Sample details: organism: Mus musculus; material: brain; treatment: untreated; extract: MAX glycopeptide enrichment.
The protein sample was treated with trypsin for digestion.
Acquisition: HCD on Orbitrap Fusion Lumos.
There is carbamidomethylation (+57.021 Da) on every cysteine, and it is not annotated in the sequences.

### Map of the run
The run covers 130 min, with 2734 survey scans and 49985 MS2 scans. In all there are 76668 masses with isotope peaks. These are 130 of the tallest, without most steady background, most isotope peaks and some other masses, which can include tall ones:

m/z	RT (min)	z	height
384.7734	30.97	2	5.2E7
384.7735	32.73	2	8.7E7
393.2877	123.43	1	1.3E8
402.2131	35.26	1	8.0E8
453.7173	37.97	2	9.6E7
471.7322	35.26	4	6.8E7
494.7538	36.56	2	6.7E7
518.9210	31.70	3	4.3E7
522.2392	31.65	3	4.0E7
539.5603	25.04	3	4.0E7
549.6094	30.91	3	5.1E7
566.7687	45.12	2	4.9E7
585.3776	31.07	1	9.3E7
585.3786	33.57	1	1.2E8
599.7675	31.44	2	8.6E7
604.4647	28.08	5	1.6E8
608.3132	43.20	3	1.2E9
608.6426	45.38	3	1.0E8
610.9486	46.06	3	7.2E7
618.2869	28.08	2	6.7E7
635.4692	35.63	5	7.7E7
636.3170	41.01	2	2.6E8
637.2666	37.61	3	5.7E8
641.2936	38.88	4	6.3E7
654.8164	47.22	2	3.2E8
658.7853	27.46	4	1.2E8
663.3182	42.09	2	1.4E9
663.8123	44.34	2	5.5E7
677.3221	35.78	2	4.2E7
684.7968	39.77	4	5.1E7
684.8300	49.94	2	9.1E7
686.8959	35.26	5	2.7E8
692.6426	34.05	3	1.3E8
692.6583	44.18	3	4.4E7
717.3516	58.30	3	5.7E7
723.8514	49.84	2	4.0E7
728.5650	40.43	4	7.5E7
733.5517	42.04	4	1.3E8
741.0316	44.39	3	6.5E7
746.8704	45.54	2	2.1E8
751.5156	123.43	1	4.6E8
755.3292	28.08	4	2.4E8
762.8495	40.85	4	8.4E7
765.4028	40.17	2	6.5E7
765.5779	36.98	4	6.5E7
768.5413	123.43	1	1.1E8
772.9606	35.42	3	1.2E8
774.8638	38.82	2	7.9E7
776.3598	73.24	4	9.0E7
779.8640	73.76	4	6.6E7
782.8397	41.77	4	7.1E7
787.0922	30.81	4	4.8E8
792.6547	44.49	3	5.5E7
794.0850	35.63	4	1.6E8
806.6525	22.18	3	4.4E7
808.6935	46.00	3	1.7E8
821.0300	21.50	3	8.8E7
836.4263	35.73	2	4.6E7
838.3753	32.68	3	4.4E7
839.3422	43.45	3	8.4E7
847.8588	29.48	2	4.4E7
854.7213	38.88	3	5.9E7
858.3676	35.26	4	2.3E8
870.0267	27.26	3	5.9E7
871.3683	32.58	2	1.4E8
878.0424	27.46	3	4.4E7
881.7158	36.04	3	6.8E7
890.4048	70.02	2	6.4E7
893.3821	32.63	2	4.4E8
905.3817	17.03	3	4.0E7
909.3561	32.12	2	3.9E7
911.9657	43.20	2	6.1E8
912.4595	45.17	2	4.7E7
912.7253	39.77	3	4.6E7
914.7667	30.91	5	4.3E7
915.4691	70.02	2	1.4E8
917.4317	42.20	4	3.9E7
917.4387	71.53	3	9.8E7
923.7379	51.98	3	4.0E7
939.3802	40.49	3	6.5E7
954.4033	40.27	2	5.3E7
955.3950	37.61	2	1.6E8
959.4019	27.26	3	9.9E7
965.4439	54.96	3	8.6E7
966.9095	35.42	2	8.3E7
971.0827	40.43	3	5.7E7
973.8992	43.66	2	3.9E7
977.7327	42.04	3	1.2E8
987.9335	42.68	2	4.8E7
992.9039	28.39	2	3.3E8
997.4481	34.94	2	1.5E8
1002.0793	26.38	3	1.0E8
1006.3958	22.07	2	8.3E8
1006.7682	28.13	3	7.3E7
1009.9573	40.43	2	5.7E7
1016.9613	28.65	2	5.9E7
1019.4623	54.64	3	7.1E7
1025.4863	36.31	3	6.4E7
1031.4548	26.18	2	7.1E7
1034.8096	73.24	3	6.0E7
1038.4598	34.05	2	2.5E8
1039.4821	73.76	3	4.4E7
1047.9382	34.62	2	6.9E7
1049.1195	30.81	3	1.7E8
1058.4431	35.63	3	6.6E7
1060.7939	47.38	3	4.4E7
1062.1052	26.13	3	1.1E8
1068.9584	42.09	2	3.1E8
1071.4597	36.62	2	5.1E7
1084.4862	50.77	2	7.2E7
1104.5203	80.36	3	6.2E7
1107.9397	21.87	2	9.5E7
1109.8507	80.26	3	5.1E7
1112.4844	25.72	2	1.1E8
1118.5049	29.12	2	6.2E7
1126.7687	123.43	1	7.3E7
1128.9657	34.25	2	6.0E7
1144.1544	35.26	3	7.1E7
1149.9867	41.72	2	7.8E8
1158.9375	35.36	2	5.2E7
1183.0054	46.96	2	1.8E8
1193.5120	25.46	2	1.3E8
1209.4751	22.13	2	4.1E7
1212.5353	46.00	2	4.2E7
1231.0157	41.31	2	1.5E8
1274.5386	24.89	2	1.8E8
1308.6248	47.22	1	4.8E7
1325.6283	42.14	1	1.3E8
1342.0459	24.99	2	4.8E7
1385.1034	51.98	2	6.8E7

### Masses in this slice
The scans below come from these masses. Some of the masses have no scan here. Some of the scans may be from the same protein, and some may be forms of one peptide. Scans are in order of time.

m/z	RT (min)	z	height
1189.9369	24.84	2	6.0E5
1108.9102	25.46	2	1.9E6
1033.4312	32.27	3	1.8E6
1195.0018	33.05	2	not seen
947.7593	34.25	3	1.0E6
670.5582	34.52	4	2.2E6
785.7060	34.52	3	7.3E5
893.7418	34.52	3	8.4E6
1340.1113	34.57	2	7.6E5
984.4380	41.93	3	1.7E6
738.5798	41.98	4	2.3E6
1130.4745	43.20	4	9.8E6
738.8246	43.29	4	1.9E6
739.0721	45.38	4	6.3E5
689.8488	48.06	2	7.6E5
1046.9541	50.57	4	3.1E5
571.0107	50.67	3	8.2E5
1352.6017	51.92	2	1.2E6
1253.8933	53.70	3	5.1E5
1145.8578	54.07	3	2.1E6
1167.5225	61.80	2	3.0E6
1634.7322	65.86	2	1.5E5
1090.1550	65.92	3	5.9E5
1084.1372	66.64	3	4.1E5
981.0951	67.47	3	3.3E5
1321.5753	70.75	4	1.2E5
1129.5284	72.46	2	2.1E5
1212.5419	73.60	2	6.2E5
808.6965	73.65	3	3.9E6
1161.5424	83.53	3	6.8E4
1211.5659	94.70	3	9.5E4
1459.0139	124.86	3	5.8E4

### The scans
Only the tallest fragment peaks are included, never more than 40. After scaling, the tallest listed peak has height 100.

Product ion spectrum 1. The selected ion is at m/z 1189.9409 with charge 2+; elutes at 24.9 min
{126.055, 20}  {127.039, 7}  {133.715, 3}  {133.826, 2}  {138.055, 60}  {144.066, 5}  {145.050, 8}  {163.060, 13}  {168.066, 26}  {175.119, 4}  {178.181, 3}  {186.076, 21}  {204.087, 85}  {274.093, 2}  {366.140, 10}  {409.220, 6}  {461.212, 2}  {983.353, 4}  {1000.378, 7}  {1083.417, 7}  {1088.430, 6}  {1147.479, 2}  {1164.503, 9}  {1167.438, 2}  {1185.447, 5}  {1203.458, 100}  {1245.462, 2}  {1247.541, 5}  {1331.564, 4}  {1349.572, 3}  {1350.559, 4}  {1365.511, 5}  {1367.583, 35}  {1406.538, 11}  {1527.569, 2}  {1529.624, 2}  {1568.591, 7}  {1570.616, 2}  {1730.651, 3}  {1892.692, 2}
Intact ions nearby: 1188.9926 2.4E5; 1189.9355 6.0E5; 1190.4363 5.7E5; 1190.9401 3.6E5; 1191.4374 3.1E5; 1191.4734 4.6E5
Possible peptides:
#1 DSCNDSFR, glycosylated (about 1378 Da of glycan, composition uncertain) (prob. 90%)
Source protein: Volume-regulated anion channel subunit LRRC8A (Lrrc8a, Q80WG5)
Fragment assignments: 138.055 is HexNAc fragment oxonium; 144.066 is HexNAc fragment oxonium; 168.066 is HexNAc-2H2O oxonium; 175.119 is y(1)+; 186.076 is HexNAc-H2O oxonium; 204.087 is HexNAc oxonium; 366.140 is HexHexNAc oxonium; 409.220 is y(3)+; 1000.378 is Y0+; 1203.458 is Y1+; 1406.538 is Y2+; 1568.591 is Y3+; 1730.651 is Y4+; 1892.692 is Y5+

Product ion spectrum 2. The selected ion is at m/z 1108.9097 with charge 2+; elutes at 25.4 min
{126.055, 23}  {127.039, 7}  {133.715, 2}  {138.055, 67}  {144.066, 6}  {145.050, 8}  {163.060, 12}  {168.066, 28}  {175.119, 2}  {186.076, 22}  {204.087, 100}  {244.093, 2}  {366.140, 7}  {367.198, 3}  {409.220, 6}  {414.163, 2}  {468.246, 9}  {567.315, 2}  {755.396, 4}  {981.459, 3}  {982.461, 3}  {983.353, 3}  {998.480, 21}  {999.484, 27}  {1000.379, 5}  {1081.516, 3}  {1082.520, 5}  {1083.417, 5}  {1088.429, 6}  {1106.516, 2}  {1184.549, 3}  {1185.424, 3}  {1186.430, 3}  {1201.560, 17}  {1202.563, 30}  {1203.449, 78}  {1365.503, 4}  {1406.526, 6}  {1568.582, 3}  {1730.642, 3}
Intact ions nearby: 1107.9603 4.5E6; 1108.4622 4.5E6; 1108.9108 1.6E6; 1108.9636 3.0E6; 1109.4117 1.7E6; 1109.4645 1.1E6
Possible peptides:
#1 DSCN[+1216.4229]DSFR (prob. 90%)
Source protein: Volume-regulated anion channel subunit LRRC8A (Lrrc8a, Q80WG5)
Fragment assignments: 138.055 is HexNAc fragment oxonium; 144.066 is HexNAc fragment oxonium; 168.066 is HexNAc-2H2O oxonium; 175.119 is y(1)+; 186.076 is HexNAc-H2O oxonium; 204.087 is HexNAc oxonium; 366.140 is HexHexNAc oxonium; 409.220 is y(3)+; 1000.379 is Y0+; 1203.449 is Y1+; 1406.526 is Y2+; 1568.582 is Y3+; 1730.642 is Y4+

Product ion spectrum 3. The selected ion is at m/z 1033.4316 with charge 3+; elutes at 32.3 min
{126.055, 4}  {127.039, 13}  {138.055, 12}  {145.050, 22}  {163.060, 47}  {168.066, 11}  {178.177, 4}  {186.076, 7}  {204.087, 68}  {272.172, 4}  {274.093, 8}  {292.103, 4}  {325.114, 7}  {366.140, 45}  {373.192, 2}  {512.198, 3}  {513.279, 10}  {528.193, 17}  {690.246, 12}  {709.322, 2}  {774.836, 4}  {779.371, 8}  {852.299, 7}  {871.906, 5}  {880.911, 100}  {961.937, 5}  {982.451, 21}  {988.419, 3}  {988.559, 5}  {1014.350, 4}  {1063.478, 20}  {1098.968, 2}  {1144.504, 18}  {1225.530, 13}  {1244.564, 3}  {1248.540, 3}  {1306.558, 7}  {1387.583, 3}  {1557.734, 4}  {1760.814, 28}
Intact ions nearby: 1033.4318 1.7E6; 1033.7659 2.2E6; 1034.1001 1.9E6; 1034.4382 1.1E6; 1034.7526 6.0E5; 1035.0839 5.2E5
Possible peptides:
#1 VICTGPNDTSPGSPR plus an N-glycan near 1541 Da; its composition is open (prob. 90%)
Source protein: Glutamate receptor ionotropic, NMDA 1 (Grin1, P35438)
Fragment assignments: 138.055 is HexNAc fragment oxonium; 168.066 is HexNAc-2H2O oxonium; 186.076 is HexNAc-H2O oxonium; 204.087 is HexNAc oxonium; 272.172 is y(2)+; 366.140 is HexHexNAc oxonium; 373.192 is b(3)+; 513.279 is y(5)+; 528.193 is Hex2HexNAc oxonium; 709.322 is Y3+++; 779.371 is Y0++; 880.911 is Y1++; 982.451 is Y2++; 1063.478 is Y3++; 1144.504 is Y4++; 1225.530 is Y5++; 1557.734 is Y0+; 1760.814 is Y1+

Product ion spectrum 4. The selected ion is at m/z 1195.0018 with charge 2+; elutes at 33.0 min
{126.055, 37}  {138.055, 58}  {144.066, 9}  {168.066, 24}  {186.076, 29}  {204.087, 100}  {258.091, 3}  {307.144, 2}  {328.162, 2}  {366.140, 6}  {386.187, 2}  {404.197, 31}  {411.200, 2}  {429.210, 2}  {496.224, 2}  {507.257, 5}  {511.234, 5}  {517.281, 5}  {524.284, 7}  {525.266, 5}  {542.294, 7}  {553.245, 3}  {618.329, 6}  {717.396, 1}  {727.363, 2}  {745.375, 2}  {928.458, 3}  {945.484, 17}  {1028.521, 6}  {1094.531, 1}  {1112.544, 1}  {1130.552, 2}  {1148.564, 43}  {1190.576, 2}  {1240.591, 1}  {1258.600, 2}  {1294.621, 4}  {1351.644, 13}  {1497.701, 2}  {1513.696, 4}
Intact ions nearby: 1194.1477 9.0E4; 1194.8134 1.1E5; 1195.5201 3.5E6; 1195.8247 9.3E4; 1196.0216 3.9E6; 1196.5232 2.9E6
Possible peptides: unknown

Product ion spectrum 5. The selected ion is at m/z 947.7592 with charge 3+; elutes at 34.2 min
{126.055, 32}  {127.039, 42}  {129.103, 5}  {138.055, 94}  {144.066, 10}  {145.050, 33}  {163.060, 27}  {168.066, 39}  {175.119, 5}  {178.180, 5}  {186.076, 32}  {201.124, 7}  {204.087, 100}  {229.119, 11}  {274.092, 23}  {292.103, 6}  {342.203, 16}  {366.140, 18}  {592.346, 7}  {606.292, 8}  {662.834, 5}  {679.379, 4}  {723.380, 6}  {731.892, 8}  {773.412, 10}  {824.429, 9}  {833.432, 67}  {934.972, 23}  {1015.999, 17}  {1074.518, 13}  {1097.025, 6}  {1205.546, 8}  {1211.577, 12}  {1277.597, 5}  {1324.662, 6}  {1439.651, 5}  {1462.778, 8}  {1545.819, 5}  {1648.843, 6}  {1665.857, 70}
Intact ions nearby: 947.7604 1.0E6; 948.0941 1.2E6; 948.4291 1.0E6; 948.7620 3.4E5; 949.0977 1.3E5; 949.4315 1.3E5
Possible peptides:
#1 DIILHSTGHNISR plus an N-glycan near 1378 Da; its composition is open (prob. 90%)
Source protein: Leucyl-cystinyl aminopeptidase (Lnpep, Q8C129)
Fragment assignments: 138.055 is HexNAc fragment oxonium; 144.066 is HexNAc fragment oxonium; 168.066 is HexNAc-2H2O oxonium; 175.119 is y(1)+; 186.076 is HexNAc-H2O oxonium; 201.124 is a(2)+; 204.087 is HexNAc oxonium; 229.119 is b(2)+; 342.203 is b(3)+; 366.140 is HexHexNAc oxonium; 592.346 is b(5)+; 679.379 is b(6)+; 731.892 is Y0++; 833.432 is Y1++; 934.972 is Y2++; 1015.999 is Y3++; 1097.025 is Y4++; 1462.778 is Y0+; 1665.857 is Y1+

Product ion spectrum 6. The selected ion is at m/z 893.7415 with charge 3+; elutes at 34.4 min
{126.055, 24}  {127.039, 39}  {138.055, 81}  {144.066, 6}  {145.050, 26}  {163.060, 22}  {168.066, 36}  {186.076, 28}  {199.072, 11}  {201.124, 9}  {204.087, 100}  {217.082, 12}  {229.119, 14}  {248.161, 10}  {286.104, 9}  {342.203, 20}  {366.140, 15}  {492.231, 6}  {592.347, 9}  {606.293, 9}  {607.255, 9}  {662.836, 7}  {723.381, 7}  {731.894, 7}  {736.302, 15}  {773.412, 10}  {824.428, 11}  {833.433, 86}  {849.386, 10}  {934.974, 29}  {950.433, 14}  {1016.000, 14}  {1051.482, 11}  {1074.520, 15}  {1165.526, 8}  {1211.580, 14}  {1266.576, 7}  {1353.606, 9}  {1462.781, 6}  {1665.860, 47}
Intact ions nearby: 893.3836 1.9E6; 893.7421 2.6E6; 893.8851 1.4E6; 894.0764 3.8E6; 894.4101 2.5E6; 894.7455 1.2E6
Possible peptides:
#1 DIILHSTGHN[+1216.4229]ISR (prob. 90%)
Source protein: Leucyl-cystinyl aminopeptidase (Lnpep, Q8C129)
Fragment assignments: 138.055 is HexNAc fragment oxonium; 144.066 is HexNAc fragment oxonium; 168.066 is HexNAc-2H2O oxonium; 186.076 is HexNAc-H2O oxonium; 201.124 is a(2)+; 204.087 is HexNAc oxonium; 229.119 is b(2)+; 342.203 is b(3)+; 366.140 is HexHexNAc oxonium; 592.347 is b(5)+; 731.894 is Y0++; 833.433 is Y1++; 934.974 is Y2++; 1016.000 is Y3++; 1462.781 is Y0+; 1665.860 is Y1+

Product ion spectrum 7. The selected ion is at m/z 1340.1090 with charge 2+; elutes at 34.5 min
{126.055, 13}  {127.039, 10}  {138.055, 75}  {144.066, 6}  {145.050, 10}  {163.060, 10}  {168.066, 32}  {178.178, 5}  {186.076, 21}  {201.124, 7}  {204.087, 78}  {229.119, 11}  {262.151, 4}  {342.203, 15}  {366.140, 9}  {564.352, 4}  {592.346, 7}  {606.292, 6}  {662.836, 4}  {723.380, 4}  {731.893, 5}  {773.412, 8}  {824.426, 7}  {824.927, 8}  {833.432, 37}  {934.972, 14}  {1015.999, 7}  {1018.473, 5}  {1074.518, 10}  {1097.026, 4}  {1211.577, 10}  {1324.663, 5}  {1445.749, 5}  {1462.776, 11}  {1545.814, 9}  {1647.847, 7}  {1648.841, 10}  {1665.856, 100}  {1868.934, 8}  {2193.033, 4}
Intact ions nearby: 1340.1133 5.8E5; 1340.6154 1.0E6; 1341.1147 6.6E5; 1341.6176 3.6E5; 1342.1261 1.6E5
Possible peptides:
#1 DIILHSTGHN[+1216.4229]ISR (prob. 90%)
Source protein: Leucyl-cystinyl aminopeptidase (Lnpep, Q8C129)
Fragment assignments: 138.055 is HexNAc fragment oxonium; 144.066 is HexNAc fragment oxonium; 168.066 is HexNAc-2H2O oxonium; 186.076 is HexNAc-H2O oxonium; 201.124 is a(2)+; 204.087 is HexNAc oxonium; 229.119 is b(2)+; 262.151 is y(2)+; 342.203 is b(3)+; 366.140 is HexHexNAc oxonium; 564.352 is a(5)+; 592.346 is b(5)+; 731.893 is Y0++; 833.432 is Y1++; 934.972 is Y2++; 1015.999 is Y3++; 1097.026 is Y4++; 1462.776 is Y0+; 1665.856 is Y1+; 1868.934 is Y2+; 2193.033 is Y4+

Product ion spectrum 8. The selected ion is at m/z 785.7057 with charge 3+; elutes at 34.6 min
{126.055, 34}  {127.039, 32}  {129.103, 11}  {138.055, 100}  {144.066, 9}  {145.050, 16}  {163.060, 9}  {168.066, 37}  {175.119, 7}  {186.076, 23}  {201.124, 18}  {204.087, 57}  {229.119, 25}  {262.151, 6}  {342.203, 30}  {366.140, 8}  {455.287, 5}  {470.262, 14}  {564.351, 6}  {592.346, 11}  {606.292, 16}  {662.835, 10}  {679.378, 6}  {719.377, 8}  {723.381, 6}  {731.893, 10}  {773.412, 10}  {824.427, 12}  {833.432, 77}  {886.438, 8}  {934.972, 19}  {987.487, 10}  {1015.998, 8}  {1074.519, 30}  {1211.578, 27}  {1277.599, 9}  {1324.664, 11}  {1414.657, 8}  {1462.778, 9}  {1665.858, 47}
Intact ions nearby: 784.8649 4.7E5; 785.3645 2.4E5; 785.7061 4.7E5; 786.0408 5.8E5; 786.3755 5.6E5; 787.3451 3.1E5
Possible peptides:
#1 DIILHSTGHN[+892.3172]ISR (prob. 90%)
Source protein: Leucyl-cystinyl aminopeptidase (Lnpep, Q8C129)
Fragment assignments: 138.055 is HexNAc fragment oxonium; 144.066 is HexNAc fragment oxonium; 168.066 is HexNAc-2H2O oxonium; 175.119 is y(1)+; 186.076 is HexNAc-H2O oxonium; 201.124 is a(2)+; 204.087 is HexNAc oxonium; 229.119 is b(2)+; 262.151 is y(2)+; 342.203 is b(3)+; 366.140 is HexHexNAc oxonium; 455.287 is b(4)+; 564.351 is a(5)+; 592.346 is b(5)+; 679.378 is b(6)+; 731.893 is Y0++; 833.432 is Y1++; 934.972 is Y2++; 1015.998 is Y3++; 1462.778 is Y0+; 1665.858 is Y1+

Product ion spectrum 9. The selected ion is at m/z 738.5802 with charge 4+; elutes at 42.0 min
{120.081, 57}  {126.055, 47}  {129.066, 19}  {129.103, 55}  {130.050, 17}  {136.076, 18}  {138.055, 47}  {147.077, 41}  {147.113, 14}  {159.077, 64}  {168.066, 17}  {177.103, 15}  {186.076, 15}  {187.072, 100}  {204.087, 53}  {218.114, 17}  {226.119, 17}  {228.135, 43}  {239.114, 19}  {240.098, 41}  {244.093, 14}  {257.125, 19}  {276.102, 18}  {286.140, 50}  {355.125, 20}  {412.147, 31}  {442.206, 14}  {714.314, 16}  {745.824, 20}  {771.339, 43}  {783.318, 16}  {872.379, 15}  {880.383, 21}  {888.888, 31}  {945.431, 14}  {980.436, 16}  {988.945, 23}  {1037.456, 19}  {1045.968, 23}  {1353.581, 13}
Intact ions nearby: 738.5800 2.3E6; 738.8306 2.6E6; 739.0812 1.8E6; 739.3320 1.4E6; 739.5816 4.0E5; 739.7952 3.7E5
Possible peptides:
#1 DAVQQDGFNSLNTAHTTENHGTGNHSAQ (prob. 90%)
Source protein: Serine/threonine-protein phosphatase 2B catalytic subunit beta isoform (Ppp3cb, P48453)
Fragment assignments: 120.081 is imm. F; 129.066 is y(1)-H2O+; 130.050 is y(1)-NH3+; 147.077 is y(1)+; 159.077 is a(2)+; 187.072 is b(2)+; 218.114 is y(2)+; 228.135 is int VQ; 239.114 is int HT; 244.093 is int QD; 257.125 is int QQ; 286.140 is b(3)+; 442.206 is y(4)+; 745.824 is y(14)++; 771.339 is y(8)+; 880.383 is y(17)-NH3++; 888.888 is y(17)++; 945.431 is y(18)++; 980.436 is y(19)-NH3++; 988.945 is y(19)++; 1037.456 is y(20)-NH3++; 1045.968 is y(20)++; 1353.581 is y(13)+

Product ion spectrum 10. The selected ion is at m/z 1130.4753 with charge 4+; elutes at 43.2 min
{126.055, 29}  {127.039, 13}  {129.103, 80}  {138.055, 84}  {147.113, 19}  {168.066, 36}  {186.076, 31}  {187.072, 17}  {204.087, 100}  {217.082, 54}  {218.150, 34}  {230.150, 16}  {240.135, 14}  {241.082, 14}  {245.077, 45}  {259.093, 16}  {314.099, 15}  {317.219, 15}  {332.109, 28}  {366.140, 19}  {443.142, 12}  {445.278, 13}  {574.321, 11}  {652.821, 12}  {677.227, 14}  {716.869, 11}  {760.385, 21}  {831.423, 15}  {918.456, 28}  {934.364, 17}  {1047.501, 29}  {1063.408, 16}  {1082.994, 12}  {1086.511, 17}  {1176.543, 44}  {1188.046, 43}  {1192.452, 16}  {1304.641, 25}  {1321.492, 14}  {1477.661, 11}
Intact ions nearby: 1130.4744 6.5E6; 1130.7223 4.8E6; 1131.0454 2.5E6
Possible peptides: unassigned

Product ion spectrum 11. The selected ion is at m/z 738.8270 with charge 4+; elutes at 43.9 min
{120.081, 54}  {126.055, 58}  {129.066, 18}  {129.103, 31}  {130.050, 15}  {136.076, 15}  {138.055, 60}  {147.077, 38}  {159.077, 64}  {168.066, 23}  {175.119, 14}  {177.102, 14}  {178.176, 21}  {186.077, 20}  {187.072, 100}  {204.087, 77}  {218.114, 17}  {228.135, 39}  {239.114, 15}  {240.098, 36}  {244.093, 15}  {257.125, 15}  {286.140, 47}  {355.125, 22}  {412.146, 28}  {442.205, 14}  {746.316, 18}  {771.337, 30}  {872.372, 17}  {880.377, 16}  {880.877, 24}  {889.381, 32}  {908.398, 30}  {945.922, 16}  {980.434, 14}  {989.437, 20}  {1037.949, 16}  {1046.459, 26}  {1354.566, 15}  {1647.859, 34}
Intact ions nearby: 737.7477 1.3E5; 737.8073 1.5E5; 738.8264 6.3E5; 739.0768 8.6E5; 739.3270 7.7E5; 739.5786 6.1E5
Compared with scan 9, this peptide measures about 0.99 Da heavier. Recurring here: scan 9's b(2)+, b(3)+, y(1)+, y(2)+, y(4)+ and y(8)+. Moved by the same mass, divided by the ion's charge: that scan's y(13)+ to 1354.566, y(14)++ to 746.316, y(17)++ to 889.381, y(18)++ to 945.922, y(19)++ to 989.437.
Possible peptides:
#1 DAVQQDGFNSLNTAHTTEN[+0.9840]HGTGNHSAQ (prob. 80%)
#2 something else (prob. 20%)
Source protein: Serine/threonine-protein phosphatase 2B catalytic subunit beta isoform (Ppp3cb, P48453), if the peptide is right
Fragment assignments: 120.081 is imm. F; 129.066 is y(1)-H2O+; 130.050 is y(1)-NH3+; 147.077 is y(1)+; 159.077 is a(2)+; 187.072 is b(2)+; 218.114 is y(2)+; 228.135 is int VQ; 239.114 is int HT; 244.093 is int QD; 257.125 is int QQ; 286.140 is b(3)+; 442.205 is y(4)+; 746.316 is y(14)++; 771.337 is y(8)+; 880.377 is y(17)-H2O++; 880.877 is y(17)-H2O++ M+1; 889.381 is y(17)++; 908.398 is y(9)+; 945.922 is y(18)++; 980.434 is y(19)-H2O++; 989.437 is y(19)++; 1037.949 is y(20)-NH3++; 1046.459 is y(20)++; 1354.566 is y(13)+

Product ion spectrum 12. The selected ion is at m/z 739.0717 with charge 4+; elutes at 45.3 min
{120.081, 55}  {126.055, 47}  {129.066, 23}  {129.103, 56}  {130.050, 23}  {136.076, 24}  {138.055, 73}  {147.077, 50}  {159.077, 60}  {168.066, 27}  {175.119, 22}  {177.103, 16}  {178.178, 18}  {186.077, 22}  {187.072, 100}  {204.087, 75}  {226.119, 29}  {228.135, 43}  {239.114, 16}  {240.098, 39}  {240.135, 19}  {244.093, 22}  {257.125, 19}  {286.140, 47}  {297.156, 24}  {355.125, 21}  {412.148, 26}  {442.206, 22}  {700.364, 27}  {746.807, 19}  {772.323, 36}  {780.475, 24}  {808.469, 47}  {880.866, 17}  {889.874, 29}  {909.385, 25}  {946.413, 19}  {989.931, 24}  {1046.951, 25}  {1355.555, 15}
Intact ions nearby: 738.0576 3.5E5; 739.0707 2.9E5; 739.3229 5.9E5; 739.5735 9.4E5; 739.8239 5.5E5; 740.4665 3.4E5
Against scan 9, the neutral mass is about 1.97 Da heavier. The peaks in common include that scan's b(2)+, b(3)+, y(1)+ and y(4)+. Moved by the same mass, divided by the ion's charge: that scan's y(13)+ to 1355.555, y(14)++ to 746.807, y(17)++ to 889.874, y(18)++ to 946.413, y(19)++ to 989.931.
Possible peptides:
#1 DAVQQDGFNSLNTAHTTEN[+0.9840]HGTGN[+0.9840]HSAQ (prob. 80%)
#2 something else (prob. 20%)
Source protein: Serine/threonine-protein phosphatase 2B catalytic subunit beta isoform (Ppp3cb, P48453), if the peptide is right
Fragment assignments: 120.081 is imm. F; 129.066 is y(1)-H2O+; 130.050 is y(1)-NH3+; 147.077 is y(1)+; 159.077 is a(2)+; 187.072 is b(2)+; 228.135 is int VQ; 239.114 is int HT; 244.093 is int QD; 257.125 is int QQ; 286.140 is b(3)+; 442.206 is y(4)+; 746.807 is y(14)++; 772.323 is y(8)+; 880.866 is y(17)-H2O++; 889.874 is y(17)++; 909.385 is y(9)+; 946.413 is y(18)++; 989.931 is y(19)++; 1046.951 is y(20)++; 1355.555 is y(13)+

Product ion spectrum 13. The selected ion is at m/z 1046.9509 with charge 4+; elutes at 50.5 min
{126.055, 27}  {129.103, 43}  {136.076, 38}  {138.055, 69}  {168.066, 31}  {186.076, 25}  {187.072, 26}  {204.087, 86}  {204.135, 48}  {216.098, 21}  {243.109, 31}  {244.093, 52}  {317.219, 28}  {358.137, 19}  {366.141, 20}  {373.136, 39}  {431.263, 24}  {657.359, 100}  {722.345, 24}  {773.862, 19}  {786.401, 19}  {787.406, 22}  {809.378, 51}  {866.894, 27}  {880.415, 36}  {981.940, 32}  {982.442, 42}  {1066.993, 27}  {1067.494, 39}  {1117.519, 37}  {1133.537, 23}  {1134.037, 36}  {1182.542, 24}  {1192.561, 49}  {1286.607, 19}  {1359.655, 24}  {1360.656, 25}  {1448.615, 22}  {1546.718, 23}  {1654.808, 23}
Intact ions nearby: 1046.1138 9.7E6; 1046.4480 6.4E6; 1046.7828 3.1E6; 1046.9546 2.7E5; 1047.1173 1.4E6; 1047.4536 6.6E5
Possible peptides:
#1 ESTDESEVDKTHCLNNSVSSGTYSDYSPSQASSASSNTR (prob. 60%)
#2 something else (prob. 40%)
Source protein: Leucine-rich repeat-containing protein 7 (Lrrc7, Q80TE7), if the peptide is right
Fragment assignments: 136.076 is imm. Y; 722.345 is y(7)+; 809.378 is y(8)+; 880.415 is y(9)+; 1192.561 is y(12)+
Likely interfering peptide: GGQDDDDAETGLTEGEGEGEEEKEPENLGK (3+), giving 204.135 is y(2)+; 243.109 is b(3)+; 317.219 is y(3)+; 358.137 is b(4)+; 431.263 is y(4)+; 657.359 is y(6)+; 786.401 is y(7)+

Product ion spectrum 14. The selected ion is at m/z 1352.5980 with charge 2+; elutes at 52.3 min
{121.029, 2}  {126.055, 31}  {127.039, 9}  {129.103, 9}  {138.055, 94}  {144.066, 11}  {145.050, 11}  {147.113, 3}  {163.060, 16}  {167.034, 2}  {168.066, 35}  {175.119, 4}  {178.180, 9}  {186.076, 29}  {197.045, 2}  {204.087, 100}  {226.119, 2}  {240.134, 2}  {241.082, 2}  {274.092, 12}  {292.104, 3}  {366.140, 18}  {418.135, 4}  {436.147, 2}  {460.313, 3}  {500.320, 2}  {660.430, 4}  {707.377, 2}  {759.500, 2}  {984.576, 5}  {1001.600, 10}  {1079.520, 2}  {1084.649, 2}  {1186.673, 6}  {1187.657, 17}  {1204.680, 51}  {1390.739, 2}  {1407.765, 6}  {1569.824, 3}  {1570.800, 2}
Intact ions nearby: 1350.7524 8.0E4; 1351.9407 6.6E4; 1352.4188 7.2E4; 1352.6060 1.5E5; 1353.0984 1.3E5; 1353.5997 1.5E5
Possible peptides:
#1 QNVSLSILK, glycosylated (about 1703 Da of glycan, composition uncertain) (prob. 90%)
Source protein: Glutamate receptor ionotropic, NMDA 1 (Grin1, P35438)
Fragment assignments: 129.103 is y(1)-H2O+; 138.055 is HexNAc fragment oxonium; 144.066 is HexNAc fragment oxonium; 147.113 is y(1)+; 168.066 is HexNAc-2H2O oxonium; 186.076 is HexNAc-H2O oxonium; 204.087 is HexNAc oxonium; 366.140 is HexHexNAc oxonium; 460.313 is y(4)+; 660.430 is y(6)+; 759.500 is y(7)+; 1001.600 is Y0+; 1204.680 is Y1+; 1407.765 is Y2+; 1569.824 is Y3+

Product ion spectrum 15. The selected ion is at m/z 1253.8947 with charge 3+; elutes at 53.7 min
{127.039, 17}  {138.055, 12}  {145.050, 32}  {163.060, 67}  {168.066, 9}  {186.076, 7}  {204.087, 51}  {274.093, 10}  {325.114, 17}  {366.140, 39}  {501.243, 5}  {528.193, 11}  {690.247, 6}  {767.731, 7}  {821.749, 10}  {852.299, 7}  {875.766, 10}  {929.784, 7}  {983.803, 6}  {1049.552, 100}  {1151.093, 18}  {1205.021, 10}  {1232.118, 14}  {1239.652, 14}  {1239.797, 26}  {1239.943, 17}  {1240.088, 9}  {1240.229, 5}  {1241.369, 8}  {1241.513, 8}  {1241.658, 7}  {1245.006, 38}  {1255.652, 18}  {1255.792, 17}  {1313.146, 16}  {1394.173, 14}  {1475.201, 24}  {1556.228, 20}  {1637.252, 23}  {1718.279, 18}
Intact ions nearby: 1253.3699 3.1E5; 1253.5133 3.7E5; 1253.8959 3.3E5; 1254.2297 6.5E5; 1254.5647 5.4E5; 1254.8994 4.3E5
Possible peptides: none found

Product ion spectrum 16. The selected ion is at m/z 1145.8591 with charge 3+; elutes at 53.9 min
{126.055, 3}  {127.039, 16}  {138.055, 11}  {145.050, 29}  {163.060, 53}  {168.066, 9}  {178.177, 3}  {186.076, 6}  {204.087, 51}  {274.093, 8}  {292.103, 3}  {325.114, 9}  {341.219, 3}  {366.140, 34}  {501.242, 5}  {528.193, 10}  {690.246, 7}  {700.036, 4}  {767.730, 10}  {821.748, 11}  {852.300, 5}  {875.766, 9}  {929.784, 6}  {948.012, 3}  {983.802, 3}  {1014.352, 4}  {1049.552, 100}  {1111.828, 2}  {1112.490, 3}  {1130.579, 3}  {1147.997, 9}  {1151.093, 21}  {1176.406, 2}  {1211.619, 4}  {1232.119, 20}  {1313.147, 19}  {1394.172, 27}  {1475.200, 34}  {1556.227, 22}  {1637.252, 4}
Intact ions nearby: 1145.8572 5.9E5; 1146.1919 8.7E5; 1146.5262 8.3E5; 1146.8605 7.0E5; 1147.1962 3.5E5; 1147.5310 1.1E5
Possible peptides: not identified

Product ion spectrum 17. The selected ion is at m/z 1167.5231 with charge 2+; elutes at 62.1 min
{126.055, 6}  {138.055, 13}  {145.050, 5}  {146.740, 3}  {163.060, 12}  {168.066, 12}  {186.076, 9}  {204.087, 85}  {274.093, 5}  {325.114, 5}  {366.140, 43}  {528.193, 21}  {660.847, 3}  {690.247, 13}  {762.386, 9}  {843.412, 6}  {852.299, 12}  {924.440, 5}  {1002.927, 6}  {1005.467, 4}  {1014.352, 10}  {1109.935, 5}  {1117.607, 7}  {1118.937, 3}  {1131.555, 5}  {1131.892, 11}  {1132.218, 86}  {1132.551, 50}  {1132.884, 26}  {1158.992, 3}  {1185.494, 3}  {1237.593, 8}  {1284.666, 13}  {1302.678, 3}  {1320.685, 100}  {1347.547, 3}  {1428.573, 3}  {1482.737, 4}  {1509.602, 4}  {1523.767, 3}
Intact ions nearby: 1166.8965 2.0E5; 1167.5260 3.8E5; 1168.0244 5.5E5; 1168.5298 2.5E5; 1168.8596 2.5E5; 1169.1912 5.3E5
Possible peptides: not identified

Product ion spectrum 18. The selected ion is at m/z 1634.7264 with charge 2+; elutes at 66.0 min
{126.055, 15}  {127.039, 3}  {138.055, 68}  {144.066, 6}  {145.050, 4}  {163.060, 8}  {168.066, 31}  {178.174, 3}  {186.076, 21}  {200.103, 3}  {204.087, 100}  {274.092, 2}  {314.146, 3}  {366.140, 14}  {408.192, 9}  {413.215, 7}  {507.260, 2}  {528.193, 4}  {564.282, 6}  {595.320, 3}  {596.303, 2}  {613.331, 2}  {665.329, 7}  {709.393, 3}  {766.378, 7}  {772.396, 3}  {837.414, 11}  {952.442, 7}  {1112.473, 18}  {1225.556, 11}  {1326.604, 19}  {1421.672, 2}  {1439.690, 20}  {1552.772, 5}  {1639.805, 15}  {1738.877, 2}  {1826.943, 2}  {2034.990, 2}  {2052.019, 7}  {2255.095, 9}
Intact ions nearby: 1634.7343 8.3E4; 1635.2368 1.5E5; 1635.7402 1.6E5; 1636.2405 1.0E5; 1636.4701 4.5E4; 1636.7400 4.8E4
Possible peptides:
#1 AQN[+1216.4229]VSILTLCDATTGVCTK (prob. 90%)
Source protein: A-type potassium channel modulatory protein DPP6 (Dpp6, Q9Z218)
Fragment assignments: 138.055 is HexNAc fragment oxonium; 144.066 is HexNAc fragment oxonium; 168.066 is HexNAc-2H2O oxonium; 186.076 is HexNAc-H2O oxonium; 200.103 is b(2)+; 204.087 is HexNAc oxonium; 314.146 is b(3)+; 366.140 is HexHexNAc oxonium; 408.192 is y(3)+; 413.215 is b(4)+; 507.260 is y(4)+; 528.193 is Hex2HexNAc oxonium; 564.282 is y(5)+; 595.320 is b(6)-H2O+; 596.303 is b(6)-NH3+; 613.331 is b(6)+; 665.329 is y(6)+; 709.393 is b(7)-NH3+; 766.378 is y(7)+; 837.414 is y(8)+; 952.442 is y(9)+; 1112.473 is y(10)+; 1225.556 is y(11)+; 1326.604 is y(12)+; 1421.672 is y(13)-H2O+; 1439.690 is y(13)+; 1552.772 is y(14)+; 1639.805 is y(15)+; 1738.877 is y(16)+; 2052.019 is Y0+; 2255.095 is Y1+

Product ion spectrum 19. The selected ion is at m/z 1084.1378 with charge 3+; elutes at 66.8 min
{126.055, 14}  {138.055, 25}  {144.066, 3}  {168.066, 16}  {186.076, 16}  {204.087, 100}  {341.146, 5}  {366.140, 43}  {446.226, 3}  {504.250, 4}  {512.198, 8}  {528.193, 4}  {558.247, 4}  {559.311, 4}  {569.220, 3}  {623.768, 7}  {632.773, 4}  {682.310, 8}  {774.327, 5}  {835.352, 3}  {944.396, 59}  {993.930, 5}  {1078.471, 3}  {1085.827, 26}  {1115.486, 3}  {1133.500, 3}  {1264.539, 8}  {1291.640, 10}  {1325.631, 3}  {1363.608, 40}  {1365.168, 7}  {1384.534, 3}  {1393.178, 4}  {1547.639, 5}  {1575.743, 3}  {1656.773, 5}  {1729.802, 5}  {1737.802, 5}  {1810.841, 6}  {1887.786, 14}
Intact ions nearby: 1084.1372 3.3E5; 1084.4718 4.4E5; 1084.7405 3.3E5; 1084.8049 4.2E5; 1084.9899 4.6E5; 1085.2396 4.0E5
Possible peptides:
#1 DAGVKEEETSSMVPQDPEDELETDDPEMK (prob. 60%)
#2 something else (prob. 40%)
Source protein: Calcium/calmodulin-dependent protein kinase type IV (Camk4, P08414), if the peptide is right
Fragment assignments: 341.146 is int PQD; 504.250 is y(4)+; 558.247 is b(11)-H2O++; 623.768 is b(12)-H2O++; 632.773 is b(12)++; 682.310 is b(13)++; 774.327 is y(13)++; 835.352 is y(7)+; 944.396 is y(16)++; 993.930 is y(17)++; 1115.486 is b(11)-H2O+; 1133.500 is b(11)+; 1264.539 is b(12)+; 1363.608 is b(13)+; 1547.639 is y(13)+; 1887.786 is y(16)+

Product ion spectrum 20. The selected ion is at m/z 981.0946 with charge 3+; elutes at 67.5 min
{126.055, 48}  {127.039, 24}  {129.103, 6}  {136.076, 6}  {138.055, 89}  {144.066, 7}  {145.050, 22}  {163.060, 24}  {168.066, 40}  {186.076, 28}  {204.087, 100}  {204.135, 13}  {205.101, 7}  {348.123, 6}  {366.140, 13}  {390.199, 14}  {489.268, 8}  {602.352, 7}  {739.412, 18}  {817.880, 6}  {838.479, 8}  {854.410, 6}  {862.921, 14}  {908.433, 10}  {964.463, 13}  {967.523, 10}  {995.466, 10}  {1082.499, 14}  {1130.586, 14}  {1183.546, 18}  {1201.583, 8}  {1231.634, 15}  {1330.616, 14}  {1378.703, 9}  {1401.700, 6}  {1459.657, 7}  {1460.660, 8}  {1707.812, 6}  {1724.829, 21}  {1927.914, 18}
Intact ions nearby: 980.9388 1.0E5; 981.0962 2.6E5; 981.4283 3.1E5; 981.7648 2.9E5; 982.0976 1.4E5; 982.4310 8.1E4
Possible peptides:
#1 TMN[+1216.4229]FTYEVHLVADGK (prob. 90%)
Source protein: Glutamate receptor ionotropic, NMDA 1 (Grin1, P35438)
Fragment assignments: 129.103 is y(1)-H2O+; 136.076 is imm. Y; 138.055 is HexNAc fragment oxonium; 144.066 is HexNAc fragment oxonium; 168.066 is HexNAc-2H2O oxonium; 186.076 is HexNAc-H2O oxonium; 204.087 is HexNAc oxonium; 204.135 is y(2)+; 205.101 is a(2)+; 366.140 is HexHexNAc oxonium; 390.199 is y(4)+; 489.268 is y(5)+; 602.352 is y(6)+; 739.412 is y(7)+; 838.479 is y(8)+; 862.921 is Y0++; 964.463 is Y1++; 967.523 is y(9)+; 1130.586 is y(10)+; 1231.634 is y(11)+; 1378.703 is y(12)+; 1724.829 is Y0+; 1927.914 is Y1+

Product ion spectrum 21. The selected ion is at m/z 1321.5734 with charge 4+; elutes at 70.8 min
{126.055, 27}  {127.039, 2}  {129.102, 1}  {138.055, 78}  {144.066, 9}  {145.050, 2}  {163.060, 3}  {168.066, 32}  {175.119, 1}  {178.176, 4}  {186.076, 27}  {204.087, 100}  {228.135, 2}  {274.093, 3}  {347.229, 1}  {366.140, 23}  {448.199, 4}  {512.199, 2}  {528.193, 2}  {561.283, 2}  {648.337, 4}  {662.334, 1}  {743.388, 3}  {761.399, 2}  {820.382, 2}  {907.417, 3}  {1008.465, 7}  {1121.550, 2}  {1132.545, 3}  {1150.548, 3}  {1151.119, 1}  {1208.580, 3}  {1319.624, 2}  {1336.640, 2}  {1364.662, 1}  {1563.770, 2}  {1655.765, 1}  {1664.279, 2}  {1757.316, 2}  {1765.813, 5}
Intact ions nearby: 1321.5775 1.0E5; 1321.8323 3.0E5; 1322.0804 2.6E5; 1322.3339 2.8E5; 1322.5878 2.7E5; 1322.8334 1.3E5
Possible peptides:
#1 FYHITVSSSQPNSSNDNIQSITSGDWDVTK with an N-glycan of about 1956 Da, composition not settled (prob. 90%)
Source protein: A-type potassium channel modulatory protein DPP6 (Dpp6, Q9Z218)
Fragment assignments: 129.102 is y(1)-H2O+; 138.055 is HexNAc fragment oxonium; 144.066 is HexNAc fragment oxonium; 168.066 is HexNAc-2H2O oxonium; 186.076 is HexNAc-H2O oxonium; 204.087 is HexNAc oxonium; 228.135 is int NI; 347.229 is y(3)+; 366.140 is HexHexNAc oxonium; 448.199 is b(3)+; 512.199 is HexHexNAcFuc oxonium; 528.193 is Hex2HexNAc oxonium; 561.283 is b(4)+; 648.337 is y(5)+; 662.334 is b(5)+; 743.388 is b(6)-H2O+; 761.399 is b(6)+; 820.382 is y(7)+; 907.417 is y(8)+; 1008.465 is y(9)+; 1121.550 is y(10)+; 1132.545 is b(10)-H2O+; 1150.548 is b(10)+; 1208.580 is y(11)+; 1319.624 is y(12)-NH3+; 1336.640 is y(12)+; 1563.770 is y(14)+; 1664.279 is Y0++; 1765.813 is Y1++

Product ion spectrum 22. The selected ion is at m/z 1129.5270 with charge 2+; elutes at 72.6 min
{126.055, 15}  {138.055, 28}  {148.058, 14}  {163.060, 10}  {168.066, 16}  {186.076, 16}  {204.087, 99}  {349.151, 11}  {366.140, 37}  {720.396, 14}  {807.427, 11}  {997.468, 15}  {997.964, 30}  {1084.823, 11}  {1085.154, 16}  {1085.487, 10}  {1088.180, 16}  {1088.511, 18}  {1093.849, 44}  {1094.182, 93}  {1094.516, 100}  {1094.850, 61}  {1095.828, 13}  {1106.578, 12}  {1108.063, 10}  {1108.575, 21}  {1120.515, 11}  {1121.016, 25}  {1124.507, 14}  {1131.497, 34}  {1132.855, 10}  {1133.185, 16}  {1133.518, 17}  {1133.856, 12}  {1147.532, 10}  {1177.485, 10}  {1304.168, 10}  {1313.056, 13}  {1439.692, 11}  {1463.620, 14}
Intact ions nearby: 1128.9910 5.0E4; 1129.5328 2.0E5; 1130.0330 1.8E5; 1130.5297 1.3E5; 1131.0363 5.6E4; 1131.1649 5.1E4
Possible peptides:
#1 GENQGQTFTCGSALSPITDFK (prob. 60%)
#2 something else (prob. 40%)
Source protein: A-type potassium channel modulatory protein DPP6 (Dpp6, Q9Z218), if the peptide is right
Fragment assignments: 720.396 is y(6)+; 807.427 is y(7)+; 1120.515 is p-H2O++; 1121.016 is p-NH3++

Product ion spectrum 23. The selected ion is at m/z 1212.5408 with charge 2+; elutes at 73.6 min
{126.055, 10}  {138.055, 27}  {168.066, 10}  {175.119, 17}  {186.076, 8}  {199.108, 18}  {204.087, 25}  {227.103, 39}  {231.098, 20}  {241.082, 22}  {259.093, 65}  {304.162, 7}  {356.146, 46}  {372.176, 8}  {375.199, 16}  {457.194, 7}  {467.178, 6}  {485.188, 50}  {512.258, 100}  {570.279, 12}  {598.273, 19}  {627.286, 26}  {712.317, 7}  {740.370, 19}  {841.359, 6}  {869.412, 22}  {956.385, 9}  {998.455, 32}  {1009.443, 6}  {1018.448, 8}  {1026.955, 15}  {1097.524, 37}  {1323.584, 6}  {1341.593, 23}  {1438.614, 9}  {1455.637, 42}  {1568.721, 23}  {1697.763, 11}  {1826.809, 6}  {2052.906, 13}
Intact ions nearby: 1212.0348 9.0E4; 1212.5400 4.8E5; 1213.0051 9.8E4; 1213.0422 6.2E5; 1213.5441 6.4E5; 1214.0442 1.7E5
Possible peptides:
#1 EEIPEEELNEDVEEIDHAER (prob. 99%)
Source protein: Plasma membrane calcium-transporting ATPase 2 (Atp2b2, Q9R0K7)
Fragment assignments: 175.119 is y(1)+; 199.108 is int PE-CO; 227.103 is int PE; 231.098 is a(2)+; 241.082 is b(2)-H2O+; 259.093 is b(2)+; 304.162 is y(2)+; 356.146 is int PEE; 372.176 is b(3)+; 375.199 is y(3)+; 485.188 is int PEEE; 512.258 is y(4)+; 570.279 is a(5)+; 598.273 is b(5)+; 627.286 is y(5)+; 712.317 is int PEEELN; 740.370 is y(6)+; 869.412 is y(7)+; 998.455 is y(8)+; 1018.448 is y(17)-NH3++; 1026.955 is y(17)++; 1097.524 is y(9)+; 1323.584 is y(11)-H2O+; 1341.593 is y(11)+; 1438.614 is y(12)-NH3+; 1455.637 is y(12)+; 1568.721 is y(13)+; 1697.763 is y(14)+; 1826.809 is y(15)+; 2052.906 is y(17)+

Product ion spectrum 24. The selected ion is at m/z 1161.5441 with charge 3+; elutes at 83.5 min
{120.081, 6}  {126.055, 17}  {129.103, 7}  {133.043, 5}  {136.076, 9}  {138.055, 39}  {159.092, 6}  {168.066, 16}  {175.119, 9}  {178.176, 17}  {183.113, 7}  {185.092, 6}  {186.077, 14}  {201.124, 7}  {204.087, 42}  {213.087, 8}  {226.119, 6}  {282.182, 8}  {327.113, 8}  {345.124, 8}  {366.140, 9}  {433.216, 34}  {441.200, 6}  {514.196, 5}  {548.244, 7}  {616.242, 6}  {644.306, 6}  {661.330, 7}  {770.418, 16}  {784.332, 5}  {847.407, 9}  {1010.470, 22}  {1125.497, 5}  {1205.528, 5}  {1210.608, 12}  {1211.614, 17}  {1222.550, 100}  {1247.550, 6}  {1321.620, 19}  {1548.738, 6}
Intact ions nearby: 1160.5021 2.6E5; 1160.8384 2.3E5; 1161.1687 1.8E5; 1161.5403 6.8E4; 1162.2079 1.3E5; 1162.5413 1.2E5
Possible peptides:
#1 VTVPSCPSSPCSSVTASTENLVPDYWIDGSNR (prob. 90%)
Source protein: Calcium/calmodulin-dependent protein kinase type IV (Camk4, P08414)
Fragment assignments: 133.043 is imm. C(cam); 136.076 is imm. Y; 159.092 is imm. W; 175.119 is y(1)+; 183.113 is b(2)-H2O+; 185.092 is int PS; 201.124 is b(2)+; 213.087 is int PD; 282.182 is b(3)-H2O+; 327.113 is int PSC-H2O; 345.124 is int PSC; 433.216 is y(4)+; 548.244 is y(5)+; 616.242 is int PSCPSS; 644.306 is b(6)+; 661.330 is y(6)+; 847.407 is y(7)+; 1010.470 is y(8)+; 1125.497 is y(9)+; 1205.528 is y(10)-NH3+; 1222.550 is y(10)+; 1321.620 is y(11)+; 1548.738 is y(13)+

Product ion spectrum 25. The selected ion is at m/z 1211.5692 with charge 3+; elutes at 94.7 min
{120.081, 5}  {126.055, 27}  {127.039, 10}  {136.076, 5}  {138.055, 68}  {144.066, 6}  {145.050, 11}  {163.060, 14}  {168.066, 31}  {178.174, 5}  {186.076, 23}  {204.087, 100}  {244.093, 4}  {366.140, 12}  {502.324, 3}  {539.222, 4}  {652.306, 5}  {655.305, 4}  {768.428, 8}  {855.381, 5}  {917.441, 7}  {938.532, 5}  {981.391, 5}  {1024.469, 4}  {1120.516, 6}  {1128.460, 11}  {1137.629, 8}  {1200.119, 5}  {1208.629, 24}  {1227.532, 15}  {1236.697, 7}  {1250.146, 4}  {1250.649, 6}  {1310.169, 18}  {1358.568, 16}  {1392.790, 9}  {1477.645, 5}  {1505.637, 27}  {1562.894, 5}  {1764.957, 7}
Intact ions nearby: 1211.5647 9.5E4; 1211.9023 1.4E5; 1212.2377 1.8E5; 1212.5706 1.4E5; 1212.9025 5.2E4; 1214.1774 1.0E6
Possible peptides:
#1 N[+1216.4229]ESAHISDAVGVVAQAVHELLEK (prob. 90%)
Source protein: Glutamate receptor ionotropic, NMDA 1 (Grin1, P35438)
Fragment assignments: 138.055 is HexNAc fragment oxonium; 144.066 is HexNAc fragment oxonium; 168.066 is HexNAc-2H2O oxonium; 186.076 is HexNAc-H2O oxonium; 204.087 is HexNAc oxonium; 244.093 is b(2)+; 366.140 is HexHexNAc oxonium; 502.324 is y(4)+; 539.222 is b(5)+; 652.306 is b(6)+; 768.428 is y(6)+; 938.532 is y(8)+; 1024.469 is b(10)+; 1137.629 is y(10)+; 1208.629 is Y0++; 1236.697 is y(11)+; 1310.169 is Y1++; 1392.790 is y(13)+; 1562.894 is y(15)+; 1764.957 is y(17)+

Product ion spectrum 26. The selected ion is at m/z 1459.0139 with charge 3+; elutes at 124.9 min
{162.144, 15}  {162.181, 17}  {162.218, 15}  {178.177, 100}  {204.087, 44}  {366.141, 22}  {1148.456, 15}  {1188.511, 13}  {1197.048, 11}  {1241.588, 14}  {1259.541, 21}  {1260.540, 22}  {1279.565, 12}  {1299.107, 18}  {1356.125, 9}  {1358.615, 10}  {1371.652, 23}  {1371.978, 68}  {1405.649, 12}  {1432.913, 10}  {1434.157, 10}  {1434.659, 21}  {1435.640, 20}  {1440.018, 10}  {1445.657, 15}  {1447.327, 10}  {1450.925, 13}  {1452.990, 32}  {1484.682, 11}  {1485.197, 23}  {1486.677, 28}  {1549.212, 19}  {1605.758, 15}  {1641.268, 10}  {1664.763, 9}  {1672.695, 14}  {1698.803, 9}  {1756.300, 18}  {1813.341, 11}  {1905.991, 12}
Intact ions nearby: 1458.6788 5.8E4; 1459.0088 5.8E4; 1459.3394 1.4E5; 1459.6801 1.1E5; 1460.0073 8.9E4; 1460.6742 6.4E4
Possible peptides: not identified

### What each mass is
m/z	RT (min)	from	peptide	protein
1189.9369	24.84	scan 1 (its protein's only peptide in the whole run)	DSCNDSFR, glycosylated (about 1378 Da of glycan, composition uncertain)	Lrrc8a (rests on one peptide)
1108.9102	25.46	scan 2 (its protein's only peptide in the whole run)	DSCN[+1216.4229]DSFR	Lrrc8a (rests on one peptide)
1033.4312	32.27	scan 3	VICTGPNDTSPGSPR, glycosylated (about 1541 Da of glycan, composition uncertain)	Grin1
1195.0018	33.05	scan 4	unknown	-
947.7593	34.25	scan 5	DIILHSTGHNISR plus an N-glycan near 1378 Da; its composition is open	Lnpep
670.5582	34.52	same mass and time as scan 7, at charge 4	DIILHSTGHN[+1216.4229]ISR	Lnpep
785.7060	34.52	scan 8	DIILHSTGHN[+892.3172]ISR	Lnpep
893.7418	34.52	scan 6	DIILHSTGHN[+1216.4229]ISR	Lnpep
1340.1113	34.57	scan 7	DIILHSTGHN[+1216.4229]ISR	Lnpep
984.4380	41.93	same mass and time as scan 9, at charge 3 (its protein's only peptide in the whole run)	DAVQQDGFNSLNTAHTTENHGTGNHSAQ	Ppp3cb (rests on one peptide)
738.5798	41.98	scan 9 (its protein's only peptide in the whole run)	DAVQQDGFNSLNTAHTTENHGTGNHSAQ	Ppp3cb (rests on one peptide)
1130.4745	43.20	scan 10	unknown	-
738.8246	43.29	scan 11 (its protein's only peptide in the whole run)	DAVQQDGFNSLNTAHTTEN[+0.9840]HGTGNHSAQ (uncertain)	Ppp3cb, if the peptide is right (rests on one peptide)
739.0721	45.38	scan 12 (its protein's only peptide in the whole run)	DAVQQDGFNSLNTAHTTEN[+0.9840]HGTGN[+0.9840]HSAQ (uncertain)	Ppp3cb, if the peptide is right (rests on one peptide)
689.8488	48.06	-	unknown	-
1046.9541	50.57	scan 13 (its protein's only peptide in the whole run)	ESTDESEVDKTHCLNNSVSSGTYSDYSPSQASSASSNTR (uncertain)	Lrrc7, if the peptide is right (rests on one peptide)
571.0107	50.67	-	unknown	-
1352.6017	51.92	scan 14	QNVSLSILK carrying about 1703 Da of N-glycan of unsettled composition	Grin1
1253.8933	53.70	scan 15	unknown	-
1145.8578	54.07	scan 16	unknown	-
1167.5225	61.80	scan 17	unknown	-
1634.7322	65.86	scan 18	AQN[+1216.4229]VSILTLCDATTGVCTK	Dpp6
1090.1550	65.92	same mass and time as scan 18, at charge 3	AQN[+1216.4229]VSILTLCDATTGVCTK	Dpp6
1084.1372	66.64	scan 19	DAGVKEEETSSMVPQDPEDELETDDPEMK (uncertain)	Camk4, if the peptide is right
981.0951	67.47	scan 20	TMN[+1216.4229]FTYEVHLVADGK	Grin1
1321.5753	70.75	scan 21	FYHITVSSSQPNSSNDNIQSITSGDWDVTK carrying about 1956 Da of N-glycan of unsettled composition	Dpp6
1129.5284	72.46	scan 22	GENQGQTFTCGSALSPITDFK (uncertain)	Dpp6, if the peptide is right
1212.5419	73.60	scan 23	EEIPEEELNEDVEEIDHAER	Atp2b2
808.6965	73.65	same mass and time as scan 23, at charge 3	EEIPEEELNEDVEEIDHAER	Atp2b2
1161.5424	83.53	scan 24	VTVPSCPSSPCSSVTASTENLVPDYWIDGSNR	Camk4
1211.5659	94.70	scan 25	N[+1216.4229]ESAHISDAVGVVAQAVHELLEK	Grin1
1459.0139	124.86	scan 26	unknown	-

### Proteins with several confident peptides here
- Scans 3, 14, 20 and 25: 4 peptides of Glutamate receptor ionotropic, NMDA 1 (Grin1, P35438). These scans cover residues 276-298, 434-448, 469-483 and 770-778 of its 938 residues.
- Scans 18 and 21: 2 peptides of A-type potassium channel modulatory protein DPP6 (Dpp6, Q9Z218). These scans cover residues 341-359 and 399-428 of its 804 residues. Scan 22 may belong here too.